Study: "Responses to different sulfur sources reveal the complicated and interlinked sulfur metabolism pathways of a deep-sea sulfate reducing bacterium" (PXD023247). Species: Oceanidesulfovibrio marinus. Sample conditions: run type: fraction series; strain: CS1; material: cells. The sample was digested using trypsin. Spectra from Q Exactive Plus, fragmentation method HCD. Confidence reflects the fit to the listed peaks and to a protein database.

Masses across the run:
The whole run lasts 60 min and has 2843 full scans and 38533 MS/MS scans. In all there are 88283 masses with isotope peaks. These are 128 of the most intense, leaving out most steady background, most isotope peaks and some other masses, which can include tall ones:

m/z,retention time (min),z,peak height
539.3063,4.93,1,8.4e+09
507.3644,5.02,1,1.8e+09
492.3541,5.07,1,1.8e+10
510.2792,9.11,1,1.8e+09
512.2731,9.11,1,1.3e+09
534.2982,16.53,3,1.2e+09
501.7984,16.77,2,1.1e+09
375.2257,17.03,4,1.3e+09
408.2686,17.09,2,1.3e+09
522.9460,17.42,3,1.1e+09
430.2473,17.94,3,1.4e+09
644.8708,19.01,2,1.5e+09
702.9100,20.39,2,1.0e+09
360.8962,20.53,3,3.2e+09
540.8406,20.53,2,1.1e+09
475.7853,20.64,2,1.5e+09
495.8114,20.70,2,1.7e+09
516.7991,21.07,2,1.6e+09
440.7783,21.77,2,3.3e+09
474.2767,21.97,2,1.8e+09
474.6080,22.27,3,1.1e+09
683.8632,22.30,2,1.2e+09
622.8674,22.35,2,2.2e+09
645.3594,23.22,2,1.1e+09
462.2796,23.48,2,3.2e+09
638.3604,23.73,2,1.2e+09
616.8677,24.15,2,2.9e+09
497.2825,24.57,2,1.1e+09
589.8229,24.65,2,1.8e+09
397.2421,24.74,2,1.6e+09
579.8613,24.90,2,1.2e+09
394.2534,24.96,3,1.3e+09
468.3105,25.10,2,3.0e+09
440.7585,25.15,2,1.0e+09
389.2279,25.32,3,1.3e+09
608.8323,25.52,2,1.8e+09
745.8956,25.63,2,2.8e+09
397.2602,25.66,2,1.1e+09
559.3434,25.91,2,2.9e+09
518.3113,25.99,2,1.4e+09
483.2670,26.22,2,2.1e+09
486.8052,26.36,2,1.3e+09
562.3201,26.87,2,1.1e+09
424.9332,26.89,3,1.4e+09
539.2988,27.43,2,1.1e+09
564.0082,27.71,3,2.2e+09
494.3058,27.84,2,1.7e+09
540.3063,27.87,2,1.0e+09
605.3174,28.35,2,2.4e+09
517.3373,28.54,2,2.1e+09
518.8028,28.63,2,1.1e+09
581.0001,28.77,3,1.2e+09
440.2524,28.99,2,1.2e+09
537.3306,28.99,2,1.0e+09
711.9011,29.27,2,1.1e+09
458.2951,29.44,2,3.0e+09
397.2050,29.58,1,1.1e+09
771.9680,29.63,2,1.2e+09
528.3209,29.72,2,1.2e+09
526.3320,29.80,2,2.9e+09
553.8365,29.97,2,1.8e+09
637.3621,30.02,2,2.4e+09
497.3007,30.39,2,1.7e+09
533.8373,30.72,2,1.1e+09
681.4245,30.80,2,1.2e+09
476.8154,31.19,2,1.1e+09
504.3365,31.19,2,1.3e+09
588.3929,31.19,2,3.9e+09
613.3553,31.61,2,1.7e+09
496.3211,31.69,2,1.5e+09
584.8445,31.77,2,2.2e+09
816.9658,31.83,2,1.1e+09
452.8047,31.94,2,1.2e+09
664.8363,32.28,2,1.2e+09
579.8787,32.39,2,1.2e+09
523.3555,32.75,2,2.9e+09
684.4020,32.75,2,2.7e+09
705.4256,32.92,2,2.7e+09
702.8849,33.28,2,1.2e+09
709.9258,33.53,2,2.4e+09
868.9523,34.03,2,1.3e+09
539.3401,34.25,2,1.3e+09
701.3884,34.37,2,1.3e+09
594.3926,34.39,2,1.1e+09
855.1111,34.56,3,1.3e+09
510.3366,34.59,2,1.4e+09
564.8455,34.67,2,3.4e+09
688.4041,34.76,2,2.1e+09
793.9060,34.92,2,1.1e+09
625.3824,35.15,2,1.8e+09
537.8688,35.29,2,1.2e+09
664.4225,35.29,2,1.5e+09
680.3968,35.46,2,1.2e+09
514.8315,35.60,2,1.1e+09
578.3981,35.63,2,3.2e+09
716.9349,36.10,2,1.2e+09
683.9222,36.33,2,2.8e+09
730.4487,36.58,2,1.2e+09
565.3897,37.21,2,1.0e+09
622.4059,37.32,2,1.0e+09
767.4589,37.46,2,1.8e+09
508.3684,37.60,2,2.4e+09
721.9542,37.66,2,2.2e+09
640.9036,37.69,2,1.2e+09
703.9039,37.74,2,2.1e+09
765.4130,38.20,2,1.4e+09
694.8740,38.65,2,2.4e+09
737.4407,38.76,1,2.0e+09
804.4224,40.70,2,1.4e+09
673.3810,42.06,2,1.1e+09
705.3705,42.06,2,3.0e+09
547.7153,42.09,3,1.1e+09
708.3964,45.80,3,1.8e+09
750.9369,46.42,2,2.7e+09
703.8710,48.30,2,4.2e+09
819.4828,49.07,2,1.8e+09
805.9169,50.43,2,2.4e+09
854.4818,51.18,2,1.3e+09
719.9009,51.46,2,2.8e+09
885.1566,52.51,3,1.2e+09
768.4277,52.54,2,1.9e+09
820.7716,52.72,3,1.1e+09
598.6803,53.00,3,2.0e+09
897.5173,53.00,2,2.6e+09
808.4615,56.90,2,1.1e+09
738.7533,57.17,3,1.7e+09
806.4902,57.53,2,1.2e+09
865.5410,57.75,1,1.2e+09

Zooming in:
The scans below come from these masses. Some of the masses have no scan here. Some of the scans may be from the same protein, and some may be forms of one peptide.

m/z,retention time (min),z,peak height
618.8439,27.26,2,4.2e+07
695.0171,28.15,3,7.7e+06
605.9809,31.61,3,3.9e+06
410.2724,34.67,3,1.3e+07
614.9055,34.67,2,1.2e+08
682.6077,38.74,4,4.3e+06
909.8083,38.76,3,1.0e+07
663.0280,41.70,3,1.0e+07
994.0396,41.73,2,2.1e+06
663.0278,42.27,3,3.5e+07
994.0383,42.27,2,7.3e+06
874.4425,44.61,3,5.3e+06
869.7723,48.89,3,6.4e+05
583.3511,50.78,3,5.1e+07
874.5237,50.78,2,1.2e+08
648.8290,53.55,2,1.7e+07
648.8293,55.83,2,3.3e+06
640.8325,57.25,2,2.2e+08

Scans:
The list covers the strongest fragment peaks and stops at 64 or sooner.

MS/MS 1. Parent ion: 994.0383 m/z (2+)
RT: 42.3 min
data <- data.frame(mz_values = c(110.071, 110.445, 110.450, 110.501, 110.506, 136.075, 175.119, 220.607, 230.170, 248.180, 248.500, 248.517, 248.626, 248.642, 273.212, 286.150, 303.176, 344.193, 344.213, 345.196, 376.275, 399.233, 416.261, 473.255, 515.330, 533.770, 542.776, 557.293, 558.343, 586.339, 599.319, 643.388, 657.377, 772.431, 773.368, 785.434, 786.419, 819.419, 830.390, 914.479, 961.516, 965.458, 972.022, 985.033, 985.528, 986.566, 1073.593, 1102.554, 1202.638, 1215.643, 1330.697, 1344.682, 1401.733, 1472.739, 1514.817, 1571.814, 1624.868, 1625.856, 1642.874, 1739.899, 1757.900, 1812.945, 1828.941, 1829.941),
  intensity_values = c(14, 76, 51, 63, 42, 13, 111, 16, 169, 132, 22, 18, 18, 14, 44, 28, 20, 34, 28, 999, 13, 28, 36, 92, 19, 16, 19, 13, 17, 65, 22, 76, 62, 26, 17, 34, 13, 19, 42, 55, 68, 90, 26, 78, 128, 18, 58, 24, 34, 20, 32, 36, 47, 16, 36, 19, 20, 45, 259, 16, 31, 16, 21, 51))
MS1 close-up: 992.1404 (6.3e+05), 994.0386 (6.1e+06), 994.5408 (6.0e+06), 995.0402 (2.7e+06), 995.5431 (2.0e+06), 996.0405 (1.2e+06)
ID: [TMT6plex]-N[Deamidated]QLAQESTIEQVLQR
Certainty: 0.99
Source protein: Amino acid ABC transporter substrate-binding protein (DQK91_17565, A0A6P1ZCS0)
Annotated peaks:
y1	175.119
y2	303.176
y3	416.261
y4	515.330
y5	643.388
y6	772.431
y8	986.566
y9	1073.593
y10	1202.638
y11	1330.697
y12	1401.733
y13	1514.817
y14	1642.874
b1	345.196
b2	473.255
b3	586.339
b4	657.377
b5	785.434
b6	914.479
b8	1102.554
b9	1215.643
b10	1344.682
b11	1472.739
b12	1571.814
b14	1812.945
y2-NH3	286.150
y3-NH3	399.233
y14-H2O	1624.868
y14-NH3	1625.856
a3	558.343
parent-H2O++	985.033
parent-NH3++	985.528
intact tag	230.170

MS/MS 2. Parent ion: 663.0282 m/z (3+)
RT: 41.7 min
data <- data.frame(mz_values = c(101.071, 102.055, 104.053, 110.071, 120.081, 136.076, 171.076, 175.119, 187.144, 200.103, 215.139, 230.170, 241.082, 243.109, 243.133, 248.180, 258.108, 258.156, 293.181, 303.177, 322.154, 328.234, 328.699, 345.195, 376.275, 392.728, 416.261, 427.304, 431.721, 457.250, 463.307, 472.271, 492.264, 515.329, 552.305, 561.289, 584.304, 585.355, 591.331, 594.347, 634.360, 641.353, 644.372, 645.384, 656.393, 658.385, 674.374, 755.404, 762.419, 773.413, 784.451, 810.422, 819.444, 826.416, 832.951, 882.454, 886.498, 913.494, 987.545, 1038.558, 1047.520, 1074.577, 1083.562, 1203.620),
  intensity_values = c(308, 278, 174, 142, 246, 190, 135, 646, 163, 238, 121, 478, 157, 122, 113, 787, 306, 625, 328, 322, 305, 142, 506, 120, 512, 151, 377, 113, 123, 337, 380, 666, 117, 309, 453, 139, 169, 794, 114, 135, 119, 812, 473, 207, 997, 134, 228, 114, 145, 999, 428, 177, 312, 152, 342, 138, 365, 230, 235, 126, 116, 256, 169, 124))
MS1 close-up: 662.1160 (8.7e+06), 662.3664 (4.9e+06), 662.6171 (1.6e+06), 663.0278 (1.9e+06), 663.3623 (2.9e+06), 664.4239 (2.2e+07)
The same neutral mass as scan 1, at another charge. A modification may sit on another residue here, which would move the fragments between the two sites. Shared peaks include scan 1's y1, y2, y3 and y4.
ID: [TMT6plex]-NQLAQESTIEQ[Deamidated]VLQR
Certainty: 0.99
Source protein: Amino acid ABC transporter substrate-binding protein (DQK91_17565, A0A6P1ZCS0)
Annotated peaks:
y1	175.119
y2	303.177
y3	416.261
y4	515.329
y5	644.372
y6	773.413
y7	886.498
y8	987.545
y9	1074.577
y10	1203.620
b2	472.271
b3	585.355
b4	656.393
b5	784.451
b6	913.494
y6-H2O	755.404
b8-H2O	1083.562
immonium Q	101.071
immonium E	102.055
intact tag	230.170

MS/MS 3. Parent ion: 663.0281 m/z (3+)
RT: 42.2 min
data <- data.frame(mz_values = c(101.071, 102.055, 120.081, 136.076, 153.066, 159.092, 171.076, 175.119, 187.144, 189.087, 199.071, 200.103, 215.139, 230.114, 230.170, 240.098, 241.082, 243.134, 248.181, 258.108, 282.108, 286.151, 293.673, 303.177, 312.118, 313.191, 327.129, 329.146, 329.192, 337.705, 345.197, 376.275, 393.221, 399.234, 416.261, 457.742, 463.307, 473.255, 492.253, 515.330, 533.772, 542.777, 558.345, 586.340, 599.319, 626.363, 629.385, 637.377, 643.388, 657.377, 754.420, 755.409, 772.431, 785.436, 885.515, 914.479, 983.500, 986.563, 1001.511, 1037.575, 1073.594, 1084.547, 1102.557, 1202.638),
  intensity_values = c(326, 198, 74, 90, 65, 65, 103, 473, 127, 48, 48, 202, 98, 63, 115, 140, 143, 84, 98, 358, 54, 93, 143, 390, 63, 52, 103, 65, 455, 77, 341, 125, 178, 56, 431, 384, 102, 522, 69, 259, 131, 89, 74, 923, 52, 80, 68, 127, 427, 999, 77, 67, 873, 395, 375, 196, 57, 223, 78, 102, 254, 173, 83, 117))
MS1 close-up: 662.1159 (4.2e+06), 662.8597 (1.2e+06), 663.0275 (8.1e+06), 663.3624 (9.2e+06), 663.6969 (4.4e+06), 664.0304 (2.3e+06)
The same precursor as scan 2. A modification may sit on another residue here, which would move the fragments between the two sites. Recurring here: that scan's y1, y2, y3 and y4.
ID: [TMT6plex]-N[Deamidated]QLAQESTIEQVLQR
Certainty: 0.99
Source protein: Amino acid ABC transporter substrate-binding protein (DQK91_17565, A0A6P1ZCS0)
Annotated peaks:
y1	175.119
y2	303.177
y3	416.261
y4	515.330
y5	643.388
y6	772.431
y7	885.515
y8	986.563
y9	1073.594
y10	1202.638
b1	345.197
b2	473.255
b3	586.340
b4	657.377
b5	785.436
b6	914.479
b7	1001.511
b8	1102.557
y2-NH3	286.151
y3-NH3	399.234
y5-NH3	626.363
y6-H2O	754.420
y6-NH3	755.409
b7-H2O	983.500
b8-H2O	1084.547
a3	558.345
a4	629.385
int(ST-H2O)	171.076
int(TI-CO)	187.144
int(ST)	189.087
int(AQ)	200.103
int(TI)	215.139
int(QE-CO)	230.114
int(QE-H2O)	240.098
int(IE)	243.134
int(QE)	258.108
int(AQE)	329.146
immonium Q	101.071
immonium E	102.055
intact tag	230.170

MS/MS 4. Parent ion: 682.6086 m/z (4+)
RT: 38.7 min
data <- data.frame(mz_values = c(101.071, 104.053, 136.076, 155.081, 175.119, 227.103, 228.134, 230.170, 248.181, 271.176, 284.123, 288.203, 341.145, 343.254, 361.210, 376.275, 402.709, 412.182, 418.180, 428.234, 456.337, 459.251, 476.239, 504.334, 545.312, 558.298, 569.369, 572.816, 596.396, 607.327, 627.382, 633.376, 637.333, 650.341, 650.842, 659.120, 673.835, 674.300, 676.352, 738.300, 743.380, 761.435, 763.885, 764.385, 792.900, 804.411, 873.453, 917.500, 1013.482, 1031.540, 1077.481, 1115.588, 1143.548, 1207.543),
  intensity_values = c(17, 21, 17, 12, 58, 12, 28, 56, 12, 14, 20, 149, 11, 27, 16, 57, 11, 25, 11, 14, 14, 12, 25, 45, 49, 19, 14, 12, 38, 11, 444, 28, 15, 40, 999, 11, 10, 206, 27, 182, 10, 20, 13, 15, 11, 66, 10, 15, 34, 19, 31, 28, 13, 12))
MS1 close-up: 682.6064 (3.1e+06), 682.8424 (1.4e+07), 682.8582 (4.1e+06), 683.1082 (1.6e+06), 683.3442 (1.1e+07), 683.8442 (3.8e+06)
ID: [TMT6plex]-VTDMQLNLGPGEQPEQQEQK[TMT6plex]
Certainty: 0.90
Source protein: Type IV pilus assembly protein PilM (DQK91_13395, A0A6P1ZGK6)
Annotated peaks:
y1	376.275
y2	504.334
y3	633.376
y4	761.435
y7	1115.588
y7++	558.298
y11++	763.885
b3	545.312
b4	676.352
b5	804.411
b6	917.500
b7	1031.540
immonium Q	101.071
immonium M	104.053
intact tag	230.170
y11++ iso1	764.385

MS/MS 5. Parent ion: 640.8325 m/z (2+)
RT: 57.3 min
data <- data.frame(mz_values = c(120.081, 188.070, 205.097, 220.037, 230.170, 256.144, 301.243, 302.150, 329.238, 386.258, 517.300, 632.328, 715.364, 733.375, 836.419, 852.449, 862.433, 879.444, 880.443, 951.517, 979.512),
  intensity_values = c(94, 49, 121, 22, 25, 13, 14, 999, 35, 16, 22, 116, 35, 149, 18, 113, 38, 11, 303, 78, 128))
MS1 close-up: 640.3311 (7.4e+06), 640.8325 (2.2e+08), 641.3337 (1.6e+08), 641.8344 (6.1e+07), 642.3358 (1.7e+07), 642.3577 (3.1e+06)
ID: [TMT6plex]-VGMDTFVPW
Certainty: 0.99
Source protein: Amino acid ABC transporter substrate-binding protein (DQK91_17565, A0A6P1ZCS0)
Annotated peaks:
y1	205.097
y2	302.150
b1	329.238
b2	386.258
b3	517.300
b4	632.328
b5	733.375
b6	880.443
b7	979.512
b5-H2O	715.364
b6-H2O	862.433
a1	301.243
a6	852.449
a7	951.517
immonium F	120.081
intact tag	230.170

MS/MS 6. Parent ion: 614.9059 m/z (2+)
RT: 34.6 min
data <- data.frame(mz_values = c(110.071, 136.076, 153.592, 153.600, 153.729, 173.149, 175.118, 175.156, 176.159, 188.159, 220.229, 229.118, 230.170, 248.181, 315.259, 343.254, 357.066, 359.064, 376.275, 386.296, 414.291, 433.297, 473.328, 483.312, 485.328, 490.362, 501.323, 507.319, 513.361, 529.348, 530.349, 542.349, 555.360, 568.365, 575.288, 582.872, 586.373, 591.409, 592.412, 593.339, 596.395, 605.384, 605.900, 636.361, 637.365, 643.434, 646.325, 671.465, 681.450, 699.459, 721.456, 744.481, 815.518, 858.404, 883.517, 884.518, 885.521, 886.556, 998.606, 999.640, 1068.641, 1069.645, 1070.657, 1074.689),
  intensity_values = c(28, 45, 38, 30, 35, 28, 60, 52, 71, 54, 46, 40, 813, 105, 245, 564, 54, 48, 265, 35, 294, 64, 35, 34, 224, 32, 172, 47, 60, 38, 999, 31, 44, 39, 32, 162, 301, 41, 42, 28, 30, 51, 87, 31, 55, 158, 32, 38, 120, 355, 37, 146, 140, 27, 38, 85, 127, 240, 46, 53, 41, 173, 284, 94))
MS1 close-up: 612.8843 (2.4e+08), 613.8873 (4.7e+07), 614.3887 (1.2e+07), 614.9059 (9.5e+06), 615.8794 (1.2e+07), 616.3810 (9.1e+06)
ID: [TMT6plex]-LAATLPGK[TMT6plex]
Certainty: 0.99
Source protein: M20 family metallo-hydrolase (E8L03_03515, A0ABX6NDB2)
Annotated peaks:
y1	376.275
y2	433.297
y3	530.349
y4	643.434
y5	744.481
y6	815.518
y7	886.556
b1	343.254
b2	414.291
b3	485.328
b4	586.373
b5	699.459
b4-H2O	568.365
b5-H2O	681.450
a1	315.259
a2	386.296
a5	671.465
parent-H2O++	605.900
intact tag	230.170

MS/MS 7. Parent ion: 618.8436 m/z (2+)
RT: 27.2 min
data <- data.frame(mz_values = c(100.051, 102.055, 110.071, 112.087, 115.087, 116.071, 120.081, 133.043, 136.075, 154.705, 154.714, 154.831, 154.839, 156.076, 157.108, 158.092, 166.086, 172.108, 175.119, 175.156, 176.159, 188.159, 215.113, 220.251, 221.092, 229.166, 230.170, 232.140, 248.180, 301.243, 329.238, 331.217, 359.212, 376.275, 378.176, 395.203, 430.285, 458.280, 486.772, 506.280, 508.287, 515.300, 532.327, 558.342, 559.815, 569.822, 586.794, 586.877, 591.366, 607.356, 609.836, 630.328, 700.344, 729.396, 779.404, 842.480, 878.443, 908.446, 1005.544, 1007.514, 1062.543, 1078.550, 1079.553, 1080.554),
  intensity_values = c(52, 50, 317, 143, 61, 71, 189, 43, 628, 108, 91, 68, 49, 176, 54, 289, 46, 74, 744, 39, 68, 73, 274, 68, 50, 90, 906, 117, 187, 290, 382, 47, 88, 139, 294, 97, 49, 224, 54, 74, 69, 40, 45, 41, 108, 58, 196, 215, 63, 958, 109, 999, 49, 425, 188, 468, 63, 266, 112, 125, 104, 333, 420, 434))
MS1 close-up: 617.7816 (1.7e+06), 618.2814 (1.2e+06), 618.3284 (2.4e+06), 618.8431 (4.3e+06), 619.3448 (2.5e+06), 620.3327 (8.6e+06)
ID: [TMT6plex]-VEGDVLYGR
Certainty: 0.99
Source protein: M20 family metallo-hydrolase (E8L03_03515, A0ABX6NDB2)
Annotated peaks:
y1	175.119
y2	232.140
y3	395.203
y4	508.287
y5	607.356
y7	779.404
y8	908.446
b1	329.238
b2	458.280
b3	515.300
b4	630.328
b5	729.396
b6	842.480
b7	1005.544
y1-H2O	157.108
y1-NH3	158.092
y2-NH3	215.113
y3-NH3	378.176
a1	301.243
a2	430.285
parent-H2O++	609.836
int(YG)	221.092
immonium E	102.055
immonium R-NH3	112.087
immonium Y	136.075
intact tag	230.170

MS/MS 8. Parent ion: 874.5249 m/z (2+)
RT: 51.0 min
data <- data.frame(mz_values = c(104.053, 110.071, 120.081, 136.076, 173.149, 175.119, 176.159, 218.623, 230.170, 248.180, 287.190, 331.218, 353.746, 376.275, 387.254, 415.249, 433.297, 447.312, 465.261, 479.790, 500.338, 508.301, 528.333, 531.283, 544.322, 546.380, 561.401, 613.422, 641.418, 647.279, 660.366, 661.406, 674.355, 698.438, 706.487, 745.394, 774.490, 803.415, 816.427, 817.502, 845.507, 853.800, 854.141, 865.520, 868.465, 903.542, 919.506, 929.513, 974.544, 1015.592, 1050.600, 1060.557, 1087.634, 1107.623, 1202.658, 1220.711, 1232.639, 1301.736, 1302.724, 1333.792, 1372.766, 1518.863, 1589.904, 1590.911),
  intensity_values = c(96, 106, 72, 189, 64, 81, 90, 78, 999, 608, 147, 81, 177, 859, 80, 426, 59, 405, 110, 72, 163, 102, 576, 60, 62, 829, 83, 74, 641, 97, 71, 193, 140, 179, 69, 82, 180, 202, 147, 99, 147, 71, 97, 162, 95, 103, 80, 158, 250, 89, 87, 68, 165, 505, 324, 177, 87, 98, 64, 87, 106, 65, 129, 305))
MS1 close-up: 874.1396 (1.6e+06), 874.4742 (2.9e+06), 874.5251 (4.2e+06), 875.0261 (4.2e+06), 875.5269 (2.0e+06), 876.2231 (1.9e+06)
ID: [TMT6plex]-GQLIGFEIDVAK[TMT6plex]
Certainty: 0.99
Source protein: Amino acid ABC transporter substrate-binding protein (DQK91_17565, A0A6P1ZCS0)
Annotated peaks:
y1	376.275
y2	447.312
y3	546.380
y4	661.406
y5	774.490
y7	1050.600
y8	1107.623
y9	1220.711
y10	1333.792
b1	287.190
b2	415.249
b3	528.333
b4	641.418
b5	698.438
b6	845.507
b7	974.544
b8	1087.634
b9	1202.658
b10	1301.736
b11	1372.766
a2	387.254
a3	500.338
a4	613.422
parent-H2O++	865.520
immonium F	120.081
intact tag	230.170

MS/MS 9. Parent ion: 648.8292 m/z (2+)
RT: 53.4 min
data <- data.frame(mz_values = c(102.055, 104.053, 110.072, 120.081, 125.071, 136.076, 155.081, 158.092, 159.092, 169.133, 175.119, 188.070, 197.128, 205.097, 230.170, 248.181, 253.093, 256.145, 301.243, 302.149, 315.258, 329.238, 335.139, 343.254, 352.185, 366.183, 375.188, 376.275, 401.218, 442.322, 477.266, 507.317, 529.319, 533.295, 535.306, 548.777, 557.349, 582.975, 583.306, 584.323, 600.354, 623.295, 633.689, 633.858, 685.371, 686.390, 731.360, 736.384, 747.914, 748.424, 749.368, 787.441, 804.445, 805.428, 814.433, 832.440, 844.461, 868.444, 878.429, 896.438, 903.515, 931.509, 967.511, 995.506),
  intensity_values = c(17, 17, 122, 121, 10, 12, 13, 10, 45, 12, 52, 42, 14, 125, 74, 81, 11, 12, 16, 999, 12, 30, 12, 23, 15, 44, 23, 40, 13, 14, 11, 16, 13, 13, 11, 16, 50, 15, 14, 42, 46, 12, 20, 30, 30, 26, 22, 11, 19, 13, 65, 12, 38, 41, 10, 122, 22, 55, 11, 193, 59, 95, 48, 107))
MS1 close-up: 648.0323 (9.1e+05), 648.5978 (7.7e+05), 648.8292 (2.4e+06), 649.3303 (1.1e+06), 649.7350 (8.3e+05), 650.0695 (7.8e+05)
Against scan 5, this peptide measures about 15.99 Da heavier. Recurring here: scan 5's b1, y1 and y2. Moved by the same mass: scan 5's b3 to 533.295, b5 to 749.368, b6 to 896.438, b7 to 995.506.
ID: [TMT6plex]-VGM[Oxidation]DTFVPW
Certainty: 0.99
Source protein: Amino acid ABC transporter substrate-binding protein (DQK91_17565, A0A6P1ZCS0)
Annotated peaks:
y1	205.097
y2	302.149
y3	401.218
b1	329.238
b3	533.295
b5	749.368
b6	896.438
b7	995.506
b4-CH4SO	584.323
b5-CH4SO	685.371
b5-H2O	731.360
b6-CH4SO	832.440
b6-H2O	878.429
b7-CH4SO	931.509
a1	301.243
a6	868.444
a7	967.511
int(VP-CO)	169.133
int(VP)	197.128
immonium M	104.053
immonium F	120.081
immonium W	159.092
intact tag	230.170

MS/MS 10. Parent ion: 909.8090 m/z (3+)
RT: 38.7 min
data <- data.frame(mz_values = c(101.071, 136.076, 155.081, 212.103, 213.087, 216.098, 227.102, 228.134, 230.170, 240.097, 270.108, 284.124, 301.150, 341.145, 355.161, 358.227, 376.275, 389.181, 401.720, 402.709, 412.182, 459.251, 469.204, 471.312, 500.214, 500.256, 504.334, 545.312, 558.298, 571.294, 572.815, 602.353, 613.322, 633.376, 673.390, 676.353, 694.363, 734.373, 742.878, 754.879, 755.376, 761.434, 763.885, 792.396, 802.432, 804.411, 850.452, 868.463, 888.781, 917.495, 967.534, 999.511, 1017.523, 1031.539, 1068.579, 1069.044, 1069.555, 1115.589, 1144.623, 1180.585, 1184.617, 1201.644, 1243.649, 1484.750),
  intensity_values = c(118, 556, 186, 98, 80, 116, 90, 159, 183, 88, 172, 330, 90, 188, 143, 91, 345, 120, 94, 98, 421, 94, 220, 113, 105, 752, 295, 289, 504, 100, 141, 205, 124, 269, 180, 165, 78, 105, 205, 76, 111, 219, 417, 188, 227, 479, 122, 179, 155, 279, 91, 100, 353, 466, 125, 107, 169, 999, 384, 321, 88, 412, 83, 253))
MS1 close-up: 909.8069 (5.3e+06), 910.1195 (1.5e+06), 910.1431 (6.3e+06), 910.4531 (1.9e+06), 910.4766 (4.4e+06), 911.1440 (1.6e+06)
Same neutral mass as scan 4, in a different charge state and at about the same time. Recurring here: scan 4's b7, y1, y2, y3, y4, y7, y7++ and y11++.
ID: [TMT6plex]-VTDMQLNLGPGEQPEQQEQK[TMT6plex]
Certainty: 0.99
Source protein: Type IV pilus assembly protein PilM (DQK91_13395, A0A6P1ZGK6)
Annotated peaks:
y1	376.275
y2	504.334
y3	633.376
y4	761.434
y7	1115.589
y7++	558.298
y8	1243.649
y11++	763.885
y12++	792.396
b3	545.312
b4	676.353
b5	804.411
b6	917.495
b7	1031.539
b8	1144.623
b9	1201.644
b12	1484.750
y8-H2O++	613.322
y11-H2O++	754.879
y11-NH3++	755.376
y16-H2O++	1017.523
b9-NH3	1184.617
int(GP)	155.081
int(GPG)	212.103
int(PE)	227.102
int(LN)	228.134
int(PGE)	284.124
int(GPGE)	341.145
int(EQP)	355.161
int(PGEQ)	412.182
immonium Q	101.071
intact tag	230.170

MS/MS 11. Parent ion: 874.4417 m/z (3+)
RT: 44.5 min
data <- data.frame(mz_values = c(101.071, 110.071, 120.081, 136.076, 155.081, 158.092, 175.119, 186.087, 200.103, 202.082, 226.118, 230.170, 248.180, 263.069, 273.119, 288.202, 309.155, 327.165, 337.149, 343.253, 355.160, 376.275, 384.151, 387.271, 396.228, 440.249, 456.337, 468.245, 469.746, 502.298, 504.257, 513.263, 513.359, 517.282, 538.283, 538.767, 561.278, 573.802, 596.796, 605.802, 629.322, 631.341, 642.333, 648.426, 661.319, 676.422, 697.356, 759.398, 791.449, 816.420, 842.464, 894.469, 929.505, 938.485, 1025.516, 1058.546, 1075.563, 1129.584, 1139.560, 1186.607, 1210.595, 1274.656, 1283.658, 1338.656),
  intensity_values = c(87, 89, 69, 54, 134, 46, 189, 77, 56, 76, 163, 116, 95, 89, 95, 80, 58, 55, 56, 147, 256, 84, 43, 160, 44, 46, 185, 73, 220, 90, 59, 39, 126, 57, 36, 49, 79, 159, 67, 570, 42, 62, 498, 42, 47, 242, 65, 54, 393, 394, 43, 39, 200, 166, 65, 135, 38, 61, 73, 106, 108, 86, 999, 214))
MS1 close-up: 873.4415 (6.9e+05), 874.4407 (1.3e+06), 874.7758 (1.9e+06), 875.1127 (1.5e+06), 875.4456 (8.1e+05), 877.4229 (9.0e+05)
ID: [TMT6plex]-LLGYDM[Oxidation]SNAQPGAELGQEDVLR
Certainty: 0.99
Source protein: Type IV pilus assembly protein PilM (DQK91_13395, A0A6P1ZGK6)
Annotated peaks:
y1	175.119
y2	288.202
y3	387.271
y4	502.298
y5	631.341
y6	759.398
y7	816.420
y8	929.505
y9	1058.546
y10	1129.584
y11	1186.607
y12	1283.658
y12++	642.333
b1	343.253
b2	456.337
b3	513.359
b4	676.422
b5	791.449
b6	938.485
b7	1025.516
b8	1139.560
b9	1210.595
b10	1338.656
y1-NH3	158.092
y13-H2O++	697.356
b8-CH4SO	1075.563
b10-CH4SO	1274.656
a4	648.426
int(PG)	155.081
int(NA)	186.087
int(AQ)	200.103
int(SN)	202.082
int(QP)	226.118
int(DM[Oxidation])	263.069
int(SNA)	273.119
int(PGAE)	355.160
int(PGAEL)	468.245
immonium Q	101.071
immonium Y	136.076
intact tag	230.170

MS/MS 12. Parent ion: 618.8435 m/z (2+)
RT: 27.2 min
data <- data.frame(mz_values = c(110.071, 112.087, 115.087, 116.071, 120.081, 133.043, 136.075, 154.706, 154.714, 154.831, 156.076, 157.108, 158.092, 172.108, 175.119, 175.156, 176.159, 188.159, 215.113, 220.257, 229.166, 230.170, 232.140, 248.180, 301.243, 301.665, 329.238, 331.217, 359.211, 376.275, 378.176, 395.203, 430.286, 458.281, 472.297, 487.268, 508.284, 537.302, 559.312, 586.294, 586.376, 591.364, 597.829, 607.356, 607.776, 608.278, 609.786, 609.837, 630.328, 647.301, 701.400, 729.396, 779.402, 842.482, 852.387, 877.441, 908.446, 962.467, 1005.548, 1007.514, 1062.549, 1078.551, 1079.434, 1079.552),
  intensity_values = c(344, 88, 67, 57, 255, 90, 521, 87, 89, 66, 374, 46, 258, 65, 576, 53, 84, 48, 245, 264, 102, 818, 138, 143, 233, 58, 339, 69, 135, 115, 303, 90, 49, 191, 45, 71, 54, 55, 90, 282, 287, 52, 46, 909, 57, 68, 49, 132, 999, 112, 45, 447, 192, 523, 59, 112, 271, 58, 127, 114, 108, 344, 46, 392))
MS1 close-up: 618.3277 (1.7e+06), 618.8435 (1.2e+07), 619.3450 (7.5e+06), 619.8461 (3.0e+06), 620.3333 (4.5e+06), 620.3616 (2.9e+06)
The same precursor as scan 7 and at about the same time. The peaks in common include that scan's b7, y1, y2, y3, y4, y5, y7 and y8.
ID: [TMT6plex]-VEGDVLYGR
Certainty: 0.99
Source protein: M20 family metallo-hydrolase (E8L03_03515, A0ABX6NDB2)
Annotated peaks:
y1	175.119
y2	232.140
y3	395.203
y4	508.284
y5	607.356
y7	779.402
y8	908.446
b1	329.238
b2	458.281
b4	630.328
b5	729.396
b6	842.482
b7	1005.548
y1-H2O	157.108
y1-NH3	158.092
y2-NH3	215.113
y3-NH3	378.176
a1	301.243
a2	430.286
a5	701.400
parent-H2O++	609.837
immonium R-NH3	112.087
immonium Y	136.075
intact tag	230.170

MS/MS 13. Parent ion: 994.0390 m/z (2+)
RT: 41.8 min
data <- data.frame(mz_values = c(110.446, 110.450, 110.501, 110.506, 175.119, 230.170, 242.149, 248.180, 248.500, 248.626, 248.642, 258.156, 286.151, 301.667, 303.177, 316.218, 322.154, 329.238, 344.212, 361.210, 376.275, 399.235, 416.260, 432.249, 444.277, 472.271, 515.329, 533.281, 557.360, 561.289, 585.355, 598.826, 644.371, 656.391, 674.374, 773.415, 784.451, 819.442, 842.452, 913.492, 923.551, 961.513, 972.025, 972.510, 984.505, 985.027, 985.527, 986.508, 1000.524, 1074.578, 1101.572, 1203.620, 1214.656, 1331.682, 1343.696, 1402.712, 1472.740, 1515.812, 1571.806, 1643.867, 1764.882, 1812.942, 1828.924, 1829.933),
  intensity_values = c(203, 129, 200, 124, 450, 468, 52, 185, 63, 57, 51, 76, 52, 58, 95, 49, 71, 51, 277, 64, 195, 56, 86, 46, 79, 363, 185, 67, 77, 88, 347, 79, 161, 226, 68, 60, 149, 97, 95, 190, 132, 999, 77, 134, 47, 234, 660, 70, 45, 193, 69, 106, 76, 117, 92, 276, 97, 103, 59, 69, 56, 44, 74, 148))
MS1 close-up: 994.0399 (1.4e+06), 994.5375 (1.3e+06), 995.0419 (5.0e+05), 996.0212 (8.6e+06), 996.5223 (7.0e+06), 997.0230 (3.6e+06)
The same neutral mass as scan 2, in a different charge state and at about the same time. Shared peaks include scan 2's y1, y2, y3, y4, y5, y6, y9 and y10.
ID: [TMT6plex]-NQLAQESTIEQ[Deamidated]VLQR
Certainty: 0.99
Source protein: Amino acid ABC transporter substrate-binding protein (DQK91_17565, A0A6P1ZCS0)
Annotated peaks:
y1	175.119
y2	303.177
y3	416.260
y4	515.329
y5	644.371
y6	773.415
y9	1074.578
y10	1203.620
y11	1331.682
y12	1402.712
y13	1515.812
y14	1643.867
b1	344.212
b2	472.271
b3	585.355
b4	656.391
b5	784.451
b6	913.492
b7	1000.524
b8	1101.572
b9	1214.656
b10	1343.696
b11	1472.740
b12	1571.806
b14	1812.942
y2-NH3	286.151
y3-NH3	399.235
a1	316.218
a2	444.277
a3	557.360
parent-H2O++	985.027
parent-NH3++	985.527
int(QL)	242.149
intact tag	230.170

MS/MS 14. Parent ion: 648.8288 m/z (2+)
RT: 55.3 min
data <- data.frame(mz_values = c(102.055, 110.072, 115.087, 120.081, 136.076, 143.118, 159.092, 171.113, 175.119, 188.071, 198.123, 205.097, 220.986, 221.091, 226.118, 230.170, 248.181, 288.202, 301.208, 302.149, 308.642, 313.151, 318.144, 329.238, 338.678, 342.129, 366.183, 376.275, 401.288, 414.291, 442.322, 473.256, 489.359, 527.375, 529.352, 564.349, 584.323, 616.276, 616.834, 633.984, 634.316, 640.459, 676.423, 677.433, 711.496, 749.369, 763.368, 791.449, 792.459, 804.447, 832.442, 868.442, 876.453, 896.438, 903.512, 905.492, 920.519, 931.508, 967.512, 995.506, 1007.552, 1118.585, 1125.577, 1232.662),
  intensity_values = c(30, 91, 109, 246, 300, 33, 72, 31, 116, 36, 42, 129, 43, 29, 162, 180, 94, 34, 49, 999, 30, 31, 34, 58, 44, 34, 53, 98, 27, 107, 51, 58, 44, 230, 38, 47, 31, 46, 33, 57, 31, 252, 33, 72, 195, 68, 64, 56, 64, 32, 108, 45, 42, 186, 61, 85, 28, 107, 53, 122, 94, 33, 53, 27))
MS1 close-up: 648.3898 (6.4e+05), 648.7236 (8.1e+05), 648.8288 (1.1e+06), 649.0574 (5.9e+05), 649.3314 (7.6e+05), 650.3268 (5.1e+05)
The same precursor as scan 9, but 2 min later. The peaks in common include that scan's b1, b5, b6, b7, y1 and y2.
ID: [TMT6plex]-VGM[Oxidation]DTFVPW
Certainty: 0.99
Source protein: Amino acid ABC transporter substrate-binding protein (DQK91_17565, A0A6P1ZCS0)
Annotated peaks:
y1	205.097
y2	302.149
b1	329.238
b5	749.369
b6	896.438
b7	995.506
b4-CH4SO	584.323
b6-CH4SO	832.442
b7-CH4SO	931.508
a6	868.442
a7	967.512
immonium F	120.081
immonium W	159.092
intact tag	230.170

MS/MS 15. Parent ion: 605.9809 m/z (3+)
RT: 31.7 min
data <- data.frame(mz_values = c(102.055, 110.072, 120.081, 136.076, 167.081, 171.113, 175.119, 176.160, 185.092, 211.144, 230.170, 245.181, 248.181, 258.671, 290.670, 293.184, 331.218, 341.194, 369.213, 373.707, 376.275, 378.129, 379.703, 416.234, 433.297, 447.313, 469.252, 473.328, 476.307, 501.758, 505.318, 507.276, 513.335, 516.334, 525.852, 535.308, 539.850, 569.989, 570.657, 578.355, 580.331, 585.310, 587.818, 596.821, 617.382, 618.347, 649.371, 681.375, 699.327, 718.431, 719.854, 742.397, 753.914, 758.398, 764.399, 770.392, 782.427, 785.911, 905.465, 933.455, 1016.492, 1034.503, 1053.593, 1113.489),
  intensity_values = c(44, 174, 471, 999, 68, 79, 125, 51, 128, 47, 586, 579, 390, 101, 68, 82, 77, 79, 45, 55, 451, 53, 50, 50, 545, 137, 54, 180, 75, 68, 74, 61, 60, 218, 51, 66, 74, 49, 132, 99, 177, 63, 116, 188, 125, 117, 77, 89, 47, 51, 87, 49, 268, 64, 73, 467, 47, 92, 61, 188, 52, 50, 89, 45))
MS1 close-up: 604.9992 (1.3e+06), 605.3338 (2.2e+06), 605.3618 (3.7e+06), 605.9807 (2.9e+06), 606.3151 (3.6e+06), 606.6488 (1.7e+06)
ID: [TMT6plex]-TFEYYTTTM[Oxidation]GK[TMT6plex]
Certainty: 0.99
Source protein: Type IV pilus assembly protein PilM (DQK91_13395, A0A6P1ZGK6)
Annotated peaks:
y1	376.275
y2	433.297
y3	580.331
y3++	290.670
y4	681.375
y4++	341.194
y5	782.427
b1	331.218
b4	770.392
b5	933.455
b6	1034.503
y3-CH4SO	516.334
y3-CH4SO++	258.671
y4-CH4SO	617.382
y5-CH4SO	718.431
b6-H2O	1016.492
a4	742.397
a5	905.465
immonium E	102.055
immonium F	120.081
immonium Y	136.076
intact tag	230.170

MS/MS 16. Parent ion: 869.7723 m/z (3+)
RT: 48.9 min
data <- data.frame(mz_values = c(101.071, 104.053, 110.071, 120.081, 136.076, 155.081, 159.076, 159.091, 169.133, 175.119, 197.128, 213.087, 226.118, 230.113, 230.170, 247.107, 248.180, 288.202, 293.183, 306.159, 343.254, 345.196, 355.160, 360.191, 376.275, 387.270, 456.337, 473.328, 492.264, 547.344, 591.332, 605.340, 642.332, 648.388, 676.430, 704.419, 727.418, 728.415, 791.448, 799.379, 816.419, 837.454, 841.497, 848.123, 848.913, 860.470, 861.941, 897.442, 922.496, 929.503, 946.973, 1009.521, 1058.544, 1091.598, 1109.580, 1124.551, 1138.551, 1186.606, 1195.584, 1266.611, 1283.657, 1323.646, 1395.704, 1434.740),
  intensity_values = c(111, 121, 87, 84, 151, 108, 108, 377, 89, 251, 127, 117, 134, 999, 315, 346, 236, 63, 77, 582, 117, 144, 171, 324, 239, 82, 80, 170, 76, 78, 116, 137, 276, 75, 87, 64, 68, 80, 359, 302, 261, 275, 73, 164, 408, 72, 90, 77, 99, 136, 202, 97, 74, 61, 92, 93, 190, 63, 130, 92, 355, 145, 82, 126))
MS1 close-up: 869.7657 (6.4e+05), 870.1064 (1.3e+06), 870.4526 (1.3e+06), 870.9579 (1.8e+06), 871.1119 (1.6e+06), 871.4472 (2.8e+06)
ID: [TMT6plex]-LLGYDMSN[Deamidated]AQPGAELGQEDVLR picked at isotope +1
Certainty: 0.90
Source protein: Type IV pilus assembly protein PilM (DQK91_13395, A0A6P1ZGK6)
Annotated peaks:
y1	175.119
y2	288.202
y3	387.270
y7	816.419
y8	929.503
y9	1058.544
y11	1186.606
y12	1283.657
y12++	642.332
b1	343.254
b2	456.337
b5	791.448
b6	922.496
b7	1009.521
b8	1124.551
b9	1195.584
b10	1323.646
int(PGA)	226.118
int(PGAE)	355.160
immonium Q	101.071
immonium M	104.053
immonium Y	136.076
intact tag	230.170

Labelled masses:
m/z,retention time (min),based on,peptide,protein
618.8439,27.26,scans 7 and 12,[TMT6plex]-VEGDVLYGR,M20 family metallo-hydrolase (A0ABX6NDB2)
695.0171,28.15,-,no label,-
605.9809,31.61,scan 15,[TMT6plex]-TFEYYTTTM[Oxidation]GK[TMT6plex],Type IV pilus assembly protein PilM (A0A6P1ZGK6)
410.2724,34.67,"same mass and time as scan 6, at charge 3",[TMT6plex]-LAATLPGK[TMT6plex],M20 family metallo-hydrolase (A0ABX6NDB2)
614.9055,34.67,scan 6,[TMT6plex]-LAATLPGK[TMT6plex],M20 family metallo-hydrolase (A0ABX6NDB2)
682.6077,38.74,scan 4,[TMT6plex]-VTDMQLNLGPGEQPEQQEQK[TMT6plex],Type IV pilus assembly protein PilM (A0A6P1ZGK6)
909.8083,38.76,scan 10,[TMT6plex]-VTDMQLNLGPGEQPEQQEQK[TMT6plex],Type IV pilus assembly protein PilM (A0A6P1ZGK6)
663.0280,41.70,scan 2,[TMT6plex]-NQLAQESTIEQ[Deamidated]VLQR,Amino acid ABC transporter substrate-binding protein (A0A6P1ZCS0)
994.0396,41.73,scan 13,[TMT6plex]-NQLAQESTIEQ[Deamidated]VLQR,Amino acid ABC transporter substrate-binding protein (A0A6P1ZCS0)
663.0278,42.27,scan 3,[TMT6plex]-N[Deamidated]QLAQESTIEQVLQR,Amino acid ABC transporter substrate-binding protein (A0A6P1ZCS0)
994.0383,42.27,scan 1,[TMT6plex]-N[Deamidated]QLAQESTIEQVLQR,Amino acid ABC transporter substrate-binding protein (A0A6P1ZCS0)
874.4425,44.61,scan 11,[TMT6plex]-LLGYDM[Oxidation]SNAQPGAELGQEDVLR,Type IV pilus assembly protein PilM (A0A6P1ZGK6)
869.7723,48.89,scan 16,[TMT6plex]-LLGYDMSN[Deamidated]AQPGAELGQEDVLR picked at isotope +1,Type IV pilus assembly protein PilM (A0A6P1ZGK6)
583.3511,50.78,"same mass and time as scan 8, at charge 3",[TMT6plex]-GQLIGFEIDVAK[TMT6plex],Amino acid ABC transporter substrate-binding protein (A0A6P1ZCS0)
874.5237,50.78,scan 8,[TMT6plex]-GQLIGFEIDVAK[TMT6plex],Amino acid ABC transporter substrate-binding protein (A0A6P1ZCS0)
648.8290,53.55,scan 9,[TMT6plex]-VGM[Oxidation]DTFVPW,Amino acid ABC transporter substrate-binding protein (A0A6P1ZCS0)
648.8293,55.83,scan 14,[TMT6plex]-VGM[Oxidation]DTFVPW,Amino acid ABC transporter substrate-binding protein (A0A6P1ZCS0)
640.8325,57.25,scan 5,[TMT6plex]-VGMDTFVPW,Amino acid ABC transporter substrate-binding protein (A0A6P1ZCS0)

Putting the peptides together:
- Scans 1, 2, 3, 5, 8, 9, 13 and 14: 3 peptides of Amino acid ABC transporter substrate-binding protein (DQK91_17565, A0A6P1ZCS0). These scans cover residues 31-45, 50-58 and 65-76 of its 277 residues.
- Scans 4, 10, 11, 15 and 16: 3 peptides of Type IV pilus assembly protein PilM (DQK91_13395, A0A6P1ZGK6). These scans cover residues 324-345, 361-371 and 553-572 of its 649 residues.
- Scans 6, 7 and 12: 2 peptides of M20 family metallo-hydrolase (E8L03_03515, A0ABX6NDB2). These scans cover residues 82-89 and 120-128 of its 416 residues.